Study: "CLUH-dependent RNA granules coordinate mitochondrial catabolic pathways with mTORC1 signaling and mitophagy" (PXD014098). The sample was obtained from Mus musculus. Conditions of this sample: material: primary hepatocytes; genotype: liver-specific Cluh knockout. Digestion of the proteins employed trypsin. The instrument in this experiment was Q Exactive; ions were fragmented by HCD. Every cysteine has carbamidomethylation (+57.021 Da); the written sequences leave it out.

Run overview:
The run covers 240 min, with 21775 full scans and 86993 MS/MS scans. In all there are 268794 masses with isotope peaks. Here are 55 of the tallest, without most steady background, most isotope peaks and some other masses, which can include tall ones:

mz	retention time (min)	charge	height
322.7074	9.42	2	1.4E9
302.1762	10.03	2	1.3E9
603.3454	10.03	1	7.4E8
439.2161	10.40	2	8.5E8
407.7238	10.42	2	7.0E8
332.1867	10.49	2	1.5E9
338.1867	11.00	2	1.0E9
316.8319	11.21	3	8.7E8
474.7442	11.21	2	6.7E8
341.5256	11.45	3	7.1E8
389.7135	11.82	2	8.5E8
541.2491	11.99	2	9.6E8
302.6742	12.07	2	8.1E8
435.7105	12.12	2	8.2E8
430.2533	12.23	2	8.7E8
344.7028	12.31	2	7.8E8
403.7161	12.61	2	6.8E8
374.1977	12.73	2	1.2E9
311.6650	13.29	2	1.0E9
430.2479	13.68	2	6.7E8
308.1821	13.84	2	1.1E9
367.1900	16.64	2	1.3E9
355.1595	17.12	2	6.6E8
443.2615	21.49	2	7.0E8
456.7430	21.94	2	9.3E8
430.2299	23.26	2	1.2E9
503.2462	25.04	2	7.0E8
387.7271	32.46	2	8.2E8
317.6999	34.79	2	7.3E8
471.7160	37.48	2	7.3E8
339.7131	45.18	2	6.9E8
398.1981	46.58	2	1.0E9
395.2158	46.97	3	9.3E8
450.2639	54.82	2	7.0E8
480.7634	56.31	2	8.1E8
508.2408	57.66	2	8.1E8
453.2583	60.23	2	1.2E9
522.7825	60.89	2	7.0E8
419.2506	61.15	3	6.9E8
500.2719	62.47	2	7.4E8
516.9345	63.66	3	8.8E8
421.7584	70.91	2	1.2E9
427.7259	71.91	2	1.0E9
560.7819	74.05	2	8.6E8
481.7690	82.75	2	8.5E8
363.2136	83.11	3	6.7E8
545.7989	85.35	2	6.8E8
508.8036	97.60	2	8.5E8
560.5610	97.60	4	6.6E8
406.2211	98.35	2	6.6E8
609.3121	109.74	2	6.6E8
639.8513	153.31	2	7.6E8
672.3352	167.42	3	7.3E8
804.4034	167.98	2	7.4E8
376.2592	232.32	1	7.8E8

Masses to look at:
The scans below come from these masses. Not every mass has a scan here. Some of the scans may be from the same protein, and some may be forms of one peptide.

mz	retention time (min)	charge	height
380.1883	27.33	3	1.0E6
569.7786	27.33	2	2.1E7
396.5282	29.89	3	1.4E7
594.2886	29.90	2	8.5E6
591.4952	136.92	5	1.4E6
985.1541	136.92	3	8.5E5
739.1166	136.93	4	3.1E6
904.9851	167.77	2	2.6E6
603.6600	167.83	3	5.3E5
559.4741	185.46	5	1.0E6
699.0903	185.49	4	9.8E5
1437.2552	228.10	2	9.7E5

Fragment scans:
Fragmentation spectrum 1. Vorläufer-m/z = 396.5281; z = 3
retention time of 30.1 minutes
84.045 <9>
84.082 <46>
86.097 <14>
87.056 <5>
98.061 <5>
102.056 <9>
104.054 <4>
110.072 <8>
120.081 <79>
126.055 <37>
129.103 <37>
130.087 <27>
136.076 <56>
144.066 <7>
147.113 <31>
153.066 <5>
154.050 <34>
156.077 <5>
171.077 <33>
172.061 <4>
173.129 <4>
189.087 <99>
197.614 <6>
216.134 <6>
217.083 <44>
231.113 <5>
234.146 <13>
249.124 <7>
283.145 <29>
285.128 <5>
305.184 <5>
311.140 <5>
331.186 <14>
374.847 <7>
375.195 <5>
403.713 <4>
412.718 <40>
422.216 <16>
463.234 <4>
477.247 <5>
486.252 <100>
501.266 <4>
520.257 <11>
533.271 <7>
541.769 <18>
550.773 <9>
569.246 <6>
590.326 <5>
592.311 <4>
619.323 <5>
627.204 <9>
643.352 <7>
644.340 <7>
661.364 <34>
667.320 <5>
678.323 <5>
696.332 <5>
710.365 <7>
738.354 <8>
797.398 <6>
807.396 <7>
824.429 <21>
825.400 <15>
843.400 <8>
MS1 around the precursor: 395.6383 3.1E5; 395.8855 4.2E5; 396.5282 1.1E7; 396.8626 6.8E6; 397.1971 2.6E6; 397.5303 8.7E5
Peptide: SEFYAREASK
Match confidence: near certain
Fragment matches: imm. E-H2O 84.045, imm. K-NH3 84.082, imm. E 102.056, imm. F 120.081, y1-H2O 129.103, y1-NH3 130.087, imm. Y 136.076, y1 147.113, a2 189.087, y2-H2O 216.134, b2 217.083, y2 234.146, int. FY-CO 283.145, y3 305.184, int. FY 311.140, y6(2+) 331.186, y7-H2O(2+) 403.713, y7(2+) 412.718, y8-H2O(2+) 477.247, y8(2+) 486.252, int. YARE 520.257, y9-H2O(2+) 541.769, y9(2+) 550.773, y5 590.326, y6-H2O 643.352, y6-NH3 644.340, y6 661.364, y7-NH3 807.396, y7 824.429

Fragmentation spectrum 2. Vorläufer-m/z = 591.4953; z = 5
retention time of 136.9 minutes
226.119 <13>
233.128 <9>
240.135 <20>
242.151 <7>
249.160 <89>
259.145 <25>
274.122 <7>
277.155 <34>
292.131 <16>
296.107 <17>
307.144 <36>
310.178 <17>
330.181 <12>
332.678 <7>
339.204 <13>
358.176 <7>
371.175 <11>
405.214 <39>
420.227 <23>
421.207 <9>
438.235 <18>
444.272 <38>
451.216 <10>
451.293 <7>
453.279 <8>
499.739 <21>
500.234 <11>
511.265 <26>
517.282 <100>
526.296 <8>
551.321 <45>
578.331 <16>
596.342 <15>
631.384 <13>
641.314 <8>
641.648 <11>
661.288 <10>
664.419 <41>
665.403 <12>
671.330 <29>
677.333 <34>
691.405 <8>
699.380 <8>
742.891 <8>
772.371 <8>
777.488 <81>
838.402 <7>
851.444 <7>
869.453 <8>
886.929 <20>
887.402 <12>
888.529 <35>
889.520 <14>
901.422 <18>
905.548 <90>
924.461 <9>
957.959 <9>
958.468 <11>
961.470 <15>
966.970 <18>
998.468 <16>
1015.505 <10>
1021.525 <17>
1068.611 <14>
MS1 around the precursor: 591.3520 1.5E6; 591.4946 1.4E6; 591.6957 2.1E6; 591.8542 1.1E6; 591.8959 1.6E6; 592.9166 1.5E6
Peptide: EKPQIICYPETGHHIEPPYFPLCK
Match confidence: very likely
Fragment matches: b4-H2O(2+) 233.128, b2-H2O 240.135, y4(2+) 259.145, y2 307.144, y5(2+) 332.678, int. PQI 339.204, int. PPY 358.176, int. PLC 371.175, y3 420.227, y8(2+) 511.265, y4 517.282, b5-H2O 578.331, b5 596.342, y16(3+) 641.314, y16(3+) 13C 641.648, b11-H2O(2+) 671.330, b17(3+) 677.333, b7-H2O 851.444, b7 869.453, y7 924.461, b16-H2O(2+) 957.959, b16-H2O(2+) 13C 958.468, y16(2+) 961.470, b16(2+) 966.970, b17(2+) 1015.505, y8 1021.525
Looks chimeric with: LYQLLIQYK, 2+, precursor 591.35. Ions: b2 277.155, y2 310.178, b3 405.214, y3 438.235, y4 551.321, b5 631.384, y6 777.488, y7 905.548, y8 1068.611

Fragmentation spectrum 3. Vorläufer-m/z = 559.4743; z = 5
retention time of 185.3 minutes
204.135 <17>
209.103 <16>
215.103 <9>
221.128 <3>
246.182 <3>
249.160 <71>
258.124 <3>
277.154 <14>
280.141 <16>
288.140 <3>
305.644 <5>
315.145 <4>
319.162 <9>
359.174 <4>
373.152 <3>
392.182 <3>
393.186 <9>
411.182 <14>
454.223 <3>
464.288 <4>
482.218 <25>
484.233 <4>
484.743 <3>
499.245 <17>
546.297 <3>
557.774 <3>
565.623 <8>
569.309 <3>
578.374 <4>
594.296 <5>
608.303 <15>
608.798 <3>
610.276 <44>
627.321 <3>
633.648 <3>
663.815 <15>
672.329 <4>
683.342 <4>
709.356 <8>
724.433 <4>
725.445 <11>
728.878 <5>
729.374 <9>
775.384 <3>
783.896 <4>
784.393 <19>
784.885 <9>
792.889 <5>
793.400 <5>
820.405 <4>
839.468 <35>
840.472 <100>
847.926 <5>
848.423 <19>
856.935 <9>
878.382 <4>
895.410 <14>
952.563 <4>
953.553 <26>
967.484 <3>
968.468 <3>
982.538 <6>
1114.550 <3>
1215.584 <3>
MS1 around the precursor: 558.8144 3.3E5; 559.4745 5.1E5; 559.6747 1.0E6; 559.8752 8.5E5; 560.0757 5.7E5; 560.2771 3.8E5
Peptide: AHAMAQVDAWQQLQTFFHNHLDGK
Match confidence: near certain
Fragment matches: y2 204.135, b2 209.103, int. VD 215.103, int. AW 258.124, b3 280.141, b6(2+) 305.644, int. WQ 315.145, y3 319.162, int. DAW 373.152, b4 411.182, a5 454.223, b5 482.218, y8(2+) 484.233, y9(2+) 557.774, y5 569.309, y10(2+) 608.303, b6 610.276, y15(3+) 633.648, y11-NH3(2+) 663.815, y11(2+) 672.329, y6 683.342, b7 709.356, y12(2+) 728.878, y13-H2O(2+) 783.896, y13-NH3(2+) 784.393, y13(2+) 792.889, y7 820.405, y14-H2O(2+) 847.926, y14-NH3(2+) 848.423, y14(2+) 856.935, b9-NH3 878.382, b9 895.410, y8 967.484, y9 1114.550, y10 1215.584

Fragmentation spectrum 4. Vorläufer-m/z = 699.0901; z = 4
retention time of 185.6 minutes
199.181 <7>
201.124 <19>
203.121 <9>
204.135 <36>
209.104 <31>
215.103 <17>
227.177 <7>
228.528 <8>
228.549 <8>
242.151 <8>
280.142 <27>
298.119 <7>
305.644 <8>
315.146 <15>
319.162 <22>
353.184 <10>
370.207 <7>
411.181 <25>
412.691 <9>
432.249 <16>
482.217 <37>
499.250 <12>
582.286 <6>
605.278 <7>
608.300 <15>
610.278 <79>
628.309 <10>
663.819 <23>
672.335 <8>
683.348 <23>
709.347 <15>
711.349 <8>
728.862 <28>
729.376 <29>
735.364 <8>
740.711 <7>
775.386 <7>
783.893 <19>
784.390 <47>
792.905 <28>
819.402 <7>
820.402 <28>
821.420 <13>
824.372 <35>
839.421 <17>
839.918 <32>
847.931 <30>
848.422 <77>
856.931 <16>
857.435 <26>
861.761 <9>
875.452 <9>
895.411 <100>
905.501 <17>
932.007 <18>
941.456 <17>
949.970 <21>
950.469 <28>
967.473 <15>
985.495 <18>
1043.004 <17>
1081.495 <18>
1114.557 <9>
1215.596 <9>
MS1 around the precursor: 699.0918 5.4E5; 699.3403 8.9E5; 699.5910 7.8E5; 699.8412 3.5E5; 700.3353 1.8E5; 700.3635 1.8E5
The same neutral mass as scan 3, in a different charge state and at about the same time. The peaks in common include scan 3's y7, y8, y9, y10, y10(2+), y11(2+), y13(2+) and y14(2+).
Peptide: AHAMAQVDAWQQLQTFFHNHLDGK
Match confidence: near certain
Fragment matches: y2 204.135, b2 209.104, int. VD 215.103, int. QL 242.151, b3 280.142, b6(2+) 305.644, int. WQ 315.146, y3 319.162, int. QQL 370.207, b4 411.181, b8(2+) 412.691, y4 432.249, b5 482.217, a6 582.286, b11(2+) 605.278, y10(2+) 608.300, b6 610.278, y11-NH3(2+) 663.819, y11(2+) 672.335, y6 683.348, b7 709.347, y13-H2O(2+) 783.893, y13-NH3(2+) 784.390, y13(2+) 792.905, y7 820.402, b8 824.372, y14-H2O(2+) 847.931, y14-NH3(2+) 848.422, y14(2+) 856.931, y14(2+) 13C 857.435, b9 895.411, y15-NH3(2+) 941.456, y15(2+) 949.970, y15(2+) 13C 950.469, y8 967.473, y16(2+) 985.495, y17(2+) 1043.004, b10 1081.495, y9 1114.557, y10 1215.596

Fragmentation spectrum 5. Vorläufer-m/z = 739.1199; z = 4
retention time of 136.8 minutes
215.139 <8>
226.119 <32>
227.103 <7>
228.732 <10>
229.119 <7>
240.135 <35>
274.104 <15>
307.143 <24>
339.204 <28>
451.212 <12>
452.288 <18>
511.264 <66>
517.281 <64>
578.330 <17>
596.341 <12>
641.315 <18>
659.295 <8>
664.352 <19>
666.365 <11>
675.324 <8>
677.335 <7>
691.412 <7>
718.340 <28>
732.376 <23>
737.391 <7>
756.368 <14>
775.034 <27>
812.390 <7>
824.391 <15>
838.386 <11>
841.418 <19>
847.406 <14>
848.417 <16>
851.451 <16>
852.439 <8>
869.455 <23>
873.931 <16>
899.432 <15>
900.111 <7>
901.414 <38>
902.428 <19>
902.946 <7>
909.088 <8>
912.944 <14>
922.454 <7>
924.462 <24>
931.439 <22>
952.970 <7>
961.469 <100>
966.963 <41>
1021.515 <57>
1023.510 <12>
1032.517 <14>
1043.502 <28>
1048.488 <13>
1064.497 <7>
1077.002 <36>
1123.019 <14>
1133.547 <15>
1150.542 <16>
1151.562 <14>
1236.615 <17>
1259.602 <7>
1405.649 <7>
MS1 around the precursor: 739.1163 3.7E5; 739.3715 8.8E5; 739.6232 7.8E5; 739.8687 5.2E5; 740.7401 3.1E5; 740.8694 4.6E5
Same neutral mass as scan 2, in a different charge state and at about the same time. The peaks in common include scan 2's b17(3+), y2, y4, y7, y8, y8(2+), y16(2+) and y16(3+).
Peptide: EKPQIICYPETGHHIEPPYFPLCK
Match confidence: very likely
Fragment matches: int. PQ 226.119, int. PE 227.103, b2-H2O 240.135, y2 307.143, int. PQI 339.204, int. PQII 452.288, y8(2+) 511.264, y4 517.281, b5-H2O 578.330, b5 596.341, y16(3+) 641.315, y5 664.352, b17(3+) 677.335, b6-H2O 691.412, y20(3+) 824.391, y14(2+) 848.417, b7-H2O 851.451, b7-NH3 852.439, b7 869.455, y22(3+) 899.432, b15(2+) 902.428, y15(2+) 912.944, y7 924.462, y16-NH3(2+) 952.970, y16(2+) 961.469, b16(2+) 966.963, y8 1021.515, b8 1032.517, y18(2+) 1123.019, y9-NH3 1133.547, y9 1150.542

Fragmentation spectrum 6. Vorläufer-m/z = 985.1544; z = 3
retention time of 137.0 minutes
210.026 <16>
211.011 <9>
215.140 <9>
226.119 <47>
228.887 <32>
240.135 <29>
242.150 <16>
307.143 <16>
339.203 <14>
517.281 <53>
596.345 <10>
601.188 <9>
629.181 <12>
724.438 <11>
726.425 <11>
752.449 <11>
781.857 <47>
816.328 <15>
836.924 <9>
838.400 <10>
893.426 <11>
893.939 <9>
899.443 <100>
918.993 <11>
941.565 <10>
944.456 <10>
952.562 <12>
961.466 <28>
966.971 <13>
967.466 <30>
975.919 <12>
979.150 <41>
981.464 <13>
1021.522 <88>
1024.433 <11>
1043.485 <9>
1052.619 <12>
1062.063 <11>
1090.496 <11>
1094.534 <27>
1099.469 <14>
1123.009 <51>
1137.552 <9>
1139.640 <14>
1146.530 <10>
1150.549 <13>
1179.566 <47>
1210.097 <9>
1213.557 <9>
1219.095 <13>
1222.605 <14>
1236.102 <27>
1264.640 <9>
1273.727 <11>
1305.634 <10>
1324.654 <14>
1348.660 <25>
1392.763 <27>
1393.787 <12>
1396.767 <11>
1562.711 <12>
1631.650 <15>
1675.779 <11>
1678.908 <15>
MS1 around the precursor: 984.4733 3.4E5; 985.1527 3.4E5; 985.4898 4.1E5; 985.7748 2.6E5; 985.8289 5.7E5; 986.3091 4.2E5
Same neutral mass as scan 2, at another charge and at about the same time. Shared peaks include that scan's b5, b16(2+), y2, y4, y8 and y16(2+).
Peptide: EKPQIICYPETGHHIEPPYFPLCK
Match confidence: very likely
Fragment matches: b2-H2O 240.135, y2 307.143, int. PQI 339.203, y4 517.281, b5 596.345, b15-H2O(2+) 893.426, b15-NH3(2+) 893.939, y22(3+) 899.443, y16(2+) 961.466, b16(2+) 966.971, b16(2+) 13C 967.466, prec-H2O(3+) 979.150, y8 1021.522, y18(2+) 1123.009, y9 1150.549, y19(2+) 1179.566, b20-H2O(2+) 1210.097, b20(2+) 1219.095, y20(2+) 1236.102, y22(2+) 1348.660

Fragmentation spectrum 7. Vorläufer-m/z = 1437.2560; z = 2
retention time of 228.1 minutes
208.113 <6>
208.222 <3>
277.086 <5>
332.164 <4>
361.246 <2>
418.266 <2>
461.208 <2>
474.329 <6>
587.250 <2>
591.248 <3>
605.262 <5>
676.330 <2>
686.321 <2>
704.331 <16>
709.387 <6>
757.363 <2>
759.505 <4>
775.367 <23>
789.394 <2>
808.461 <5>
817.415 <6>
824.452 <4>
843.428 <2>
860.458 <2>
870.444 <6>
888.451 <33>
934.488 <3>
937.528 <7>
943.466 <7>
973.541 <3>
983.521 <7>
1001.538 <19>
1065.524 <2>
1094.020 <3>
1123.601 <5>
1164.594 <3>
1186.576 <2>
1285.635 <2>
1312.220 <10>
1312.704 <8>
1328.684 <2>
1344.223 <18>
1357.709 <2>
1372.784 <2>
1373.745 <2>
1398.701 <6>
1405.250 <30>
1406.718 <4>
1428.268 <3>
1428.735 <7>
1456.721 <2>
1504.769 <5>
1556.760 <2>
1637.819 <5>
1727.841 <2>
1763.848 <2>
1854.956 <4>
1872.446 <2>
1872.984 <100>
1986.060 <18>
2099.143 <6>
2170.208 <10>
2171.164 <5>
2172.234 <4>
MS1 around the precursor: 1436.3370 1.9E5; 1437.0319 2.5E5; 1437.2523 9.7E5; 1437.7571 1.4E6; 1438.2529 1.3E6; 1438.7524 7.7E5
Peptide: AIM(+15.99)ESGVALLPGTIFSFSEVVYQTVAK
Match confidence: near certain
Fragment matches: int. M(+15.99)E 277.086, b3 332.164, y4 418.266, b4 461.208, b6-H2O 587.250, b6 605.262, a7 676.330, b7-H2O 686.321, b7 704.331, y6 709.387, b8-H2O 757.363, b8 775.367, y7 808.461, b9-CH4SO 824.452, a9 860.458, b9-H2O 870.444, b9 888.451, a10 973.541, b10-H2O 983.521, b10 1001.538, y10 1123.601, y12 1357.709, prec-CH4SO(2+) 1405.250, prec-H2O(2+) 1428.268, prec-NH3(2+) 1428.735, y13 1504.769, y17-H2O 1854.956, y17 1872.984, y18 1986.060, y19 2099.143, y20 2170.208

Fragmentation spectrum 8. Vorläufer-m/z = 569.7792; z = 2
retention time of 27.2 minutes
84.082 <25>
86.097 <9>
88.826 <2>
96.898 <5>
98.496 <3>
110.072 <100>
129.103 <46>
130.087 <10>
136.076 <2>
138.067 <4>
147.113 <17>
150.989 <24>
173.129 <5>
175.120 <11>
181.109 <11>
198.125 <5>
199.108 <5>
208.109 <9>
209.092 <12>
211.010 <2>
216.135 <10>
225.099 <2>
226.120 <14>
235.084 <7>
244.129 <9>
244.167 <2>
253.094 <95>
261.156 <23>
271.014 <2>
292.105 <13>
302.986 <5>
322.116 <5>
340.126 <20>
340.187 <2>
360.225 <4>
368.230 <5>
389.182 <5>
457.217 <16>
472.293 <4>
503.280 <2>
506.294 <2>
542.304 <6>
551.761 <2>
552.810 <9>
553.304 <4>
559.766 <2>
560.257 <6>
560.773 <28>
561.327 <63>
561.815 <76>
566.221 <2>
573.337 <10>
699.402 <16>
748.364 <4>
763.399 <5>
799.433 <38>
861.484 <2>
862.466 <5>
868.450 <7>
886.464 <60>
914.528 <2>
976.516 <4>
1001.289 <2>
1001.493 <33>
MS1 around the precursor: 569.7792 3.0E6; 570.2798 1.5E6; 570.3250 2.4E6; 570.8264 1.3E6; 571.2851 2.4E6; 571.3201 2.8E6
Peptide: HDSPETSPIR
Match confidence: near certain
Fragment matches: imm. L/I 86.097, imm. H 110.072, y1 175.120, a2 225.099, b2-H2O 235.084, b2 253.094, b3-H2O 322.116, b3 340.126, y3-NH3 368.230, y4 472.293, prec-H2O(2+) 560.773, b5 566.221, y5 573.337, y7 799.433, y8-H2O 868.450, y8 886.464, y9 1001.493

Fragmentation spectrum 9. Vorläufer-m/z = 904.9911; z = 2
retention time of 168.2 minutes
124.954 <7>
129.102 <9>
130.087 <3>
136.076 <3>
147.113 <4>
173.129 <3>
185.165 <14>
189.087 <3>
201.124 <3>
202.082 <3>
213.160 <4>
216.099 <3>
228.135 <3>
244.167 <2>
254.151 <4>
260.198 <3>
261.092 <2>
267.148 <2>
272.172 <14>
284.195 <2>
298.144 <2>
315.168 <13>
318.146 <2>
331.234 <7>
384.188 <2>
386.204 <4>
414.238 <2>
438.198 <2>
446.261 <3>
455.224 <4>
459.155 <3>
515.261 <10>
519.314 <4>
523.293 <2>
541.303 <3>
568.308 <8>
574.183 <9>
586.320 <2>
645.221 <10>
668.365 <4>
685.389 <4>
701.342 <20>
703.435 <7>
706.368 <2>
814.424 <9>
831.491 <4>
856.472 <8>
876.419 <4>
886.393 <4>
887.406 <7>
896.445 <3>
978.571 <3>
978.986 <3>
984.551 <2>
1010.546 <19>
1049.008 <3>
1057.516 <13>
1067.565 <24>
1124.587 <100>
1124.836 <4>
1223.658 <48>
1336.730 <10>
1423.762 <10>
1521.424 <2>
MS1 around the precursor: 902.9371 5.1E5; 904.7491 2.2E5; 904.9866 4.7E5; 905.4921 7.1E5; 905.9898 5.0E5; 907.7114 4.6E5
Peptide: ASLNSLVGGPVIWGGEPR
Match confidence: near certain
Fragment matches: int. SL-CO 173.129, int. LV-CO 185.165, int. SL 201.124, int. NS 202.082, int. LV 213.160, int. LN 228.135, a3 244.167, b3-H2O 254.151, y2 272.172, int. SLN 315.168, y3-NH3 384.188, b4 386.204, int. NSLV 414.238, b5-H2O 455.224, y5 515.261, b6-H2O 568.308, b6 586.320, b7-NH3 668.365, b7 685.389, y6 701.342, y7 814.424, y9 1010.546, y10 1067.565, y11 1124.587, y12 1223.658, y13 1336.730, y14 1423.762

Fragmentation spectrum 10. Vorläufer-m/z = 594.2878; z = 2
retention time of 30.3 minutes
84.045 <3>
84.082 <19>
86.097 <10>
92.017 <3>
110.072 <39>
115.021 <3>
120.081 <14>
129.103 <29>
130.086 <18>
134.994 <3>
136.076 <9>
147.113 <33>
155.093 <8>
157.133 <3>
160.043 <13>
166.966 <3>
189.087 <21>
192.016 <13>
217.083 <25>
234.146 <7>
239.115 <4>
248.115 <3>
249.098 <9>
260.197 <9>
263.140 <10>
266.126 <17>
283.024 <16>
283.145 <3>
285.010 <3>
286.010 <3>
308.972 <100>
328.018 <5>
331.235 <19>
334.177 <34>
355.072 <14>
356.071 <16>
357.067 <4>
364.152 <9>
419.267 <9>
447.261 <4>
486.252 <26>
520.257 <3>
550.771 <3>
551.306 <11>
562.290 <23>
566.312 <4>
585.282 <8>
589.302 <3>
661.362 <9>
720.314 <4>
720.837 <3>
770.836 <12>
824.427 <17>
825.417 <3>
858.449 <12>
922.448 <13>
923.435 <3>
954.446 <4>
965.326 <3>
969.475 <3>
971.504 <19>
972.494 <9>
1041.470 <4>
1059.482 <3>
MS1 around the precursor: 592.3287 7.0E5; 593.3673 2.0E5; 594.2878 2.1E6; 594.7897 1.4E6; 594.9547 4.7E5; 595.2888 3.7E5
Same neutral mass as scan 1, at another charge and at about the same time. Recurring here: scan 1's b2, y1, y2, y6, y7, y8(2+) and y9(2+).
Peptide: SEFYAREASK
Match confidence: near certain
Fragment matches: imm. E-H2O 84.045, imm. K-NH3 84.082, imm. F 120.081, y1-H2O 129.103, y1-NH3 130.086, imm. Y 136.076, y1 147.113, a2 189.087, b2 217.083, y2 234.146, b3 364.152, y8(2+) 486.252, int. YARE 520.257, y9(2+) 550.771, prec-H2O(2+) 585.282, y6 661.362, y7 824.427, b8 954.446, y8 971.504, b9 1041.470

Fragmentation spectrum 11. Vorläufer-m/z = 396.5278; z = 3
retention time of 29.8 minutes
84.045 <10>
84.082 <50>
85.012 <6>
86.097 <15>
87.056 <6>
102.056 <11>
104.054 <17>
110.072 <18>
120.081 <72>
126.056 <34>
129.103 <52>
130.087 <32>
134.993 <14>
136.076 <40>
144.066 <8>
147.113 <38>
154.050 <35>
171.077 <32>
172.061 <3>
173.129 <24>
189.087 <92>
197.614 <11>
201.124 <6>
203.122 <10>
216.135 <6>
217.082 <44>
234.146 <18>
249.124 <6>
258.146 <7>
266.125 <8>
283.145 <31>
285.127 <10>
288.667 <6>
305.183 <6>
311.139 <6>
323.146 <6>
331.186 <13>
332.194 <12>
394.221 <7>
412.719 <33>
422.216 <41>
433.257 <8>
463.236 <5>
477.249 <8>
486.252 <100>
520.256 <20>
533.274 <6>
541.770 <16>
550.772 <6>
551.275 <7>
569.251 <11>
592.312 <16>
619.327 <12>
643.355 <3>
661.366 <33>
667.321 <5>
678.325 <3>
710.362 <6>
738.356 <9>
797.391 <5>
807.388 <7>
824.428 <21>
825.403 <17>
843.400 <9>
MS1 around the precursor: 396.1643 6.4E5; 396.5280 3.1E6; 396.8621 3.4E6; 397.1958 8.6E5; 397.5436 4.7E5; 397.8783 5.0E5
The same neutral mass as scan 10, at another charge and at about the same time. Recurring here: scan 10's b2, y1, y2, y6, y7, y8(2+) and y9(2+).
Peptide: SEFYAREASK
Match confidence: near certain
Fragment matches: imm. E-H2O 84.045, imm. K-NH3 84.082, imm. E 102.056, imm. F 120.081, y1-H2O 129.103, y1-NH3 130.087, imm. Y 136.076, y1 147.113, a2 189.087, y2-H2O 216.135, b2 217.082, y2 234.146, int. FY-CO 283.145, y3 305.183, int. FY 311.139, y6(2+) 331.186, y7(2+) 412.719, y8-H2O(2+) 477.249, y8(2+) 486.252, int. YARE 520.256, y9-H2O(2+) 541.770, y9(2+) 550.772, y9(2+) 13C 551.275, y6-H2O 643.355, y6 661.366, y7 824.428

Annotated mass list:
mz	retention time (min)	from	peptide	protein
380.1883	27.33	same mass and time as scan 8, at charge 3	HDSPETSPIR	Ces2g
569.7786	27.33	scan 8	HDSPETSPIR	Ces2g
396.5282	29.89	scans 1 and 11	SEFYAREASK	Acot3 (or a close relative)
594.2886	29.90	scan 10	SEFYAREASK	Acot3 (or a close relative)
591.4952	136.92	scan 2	EKPQIICYPETGHHIEPPYFPLCK	Acot3
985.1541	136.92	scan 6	EKPQIICYPETGHHIEPPYFPLCK	Acot3
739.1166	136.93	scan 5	EKPQIICYPETGHHIEPPYFPLCK	Acot3
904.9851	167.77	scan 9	ASLNSLVGGPVIWGGEPR	Acot3
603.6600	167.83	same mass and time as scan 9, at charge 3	ASLNSLVGGPVIWGGEPR	Acot3
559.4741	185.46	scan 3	AHAMAQVDAWQQLQTFFHNHLDGK	Acot3
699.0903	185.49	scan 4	AHAMAQVDAWQQLQTFFHNHLDGK	Acot3
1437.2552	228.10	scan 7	AIM(+15.99)ESGVALLPGTIFSFSEVVYQTVAK	Ces2g

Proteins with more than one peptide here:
- Scans 1, 2, 3, 4, 5, 6, 9, 10 and 11: 4 peptides of Acyl-coenzyme A thioesterase 3 (Acot3, Q9QYR7). These scans cover residues 342-351 and 359-424 of its 432 residues. 1 of the peptides could also come from a close relative.
- Scans 7 and 8: 2 peptides of Carboxylic ester hydrolase (Ces2g, E9PV38). These scans cover residues 27-36 and 251-277 of its 560 residues.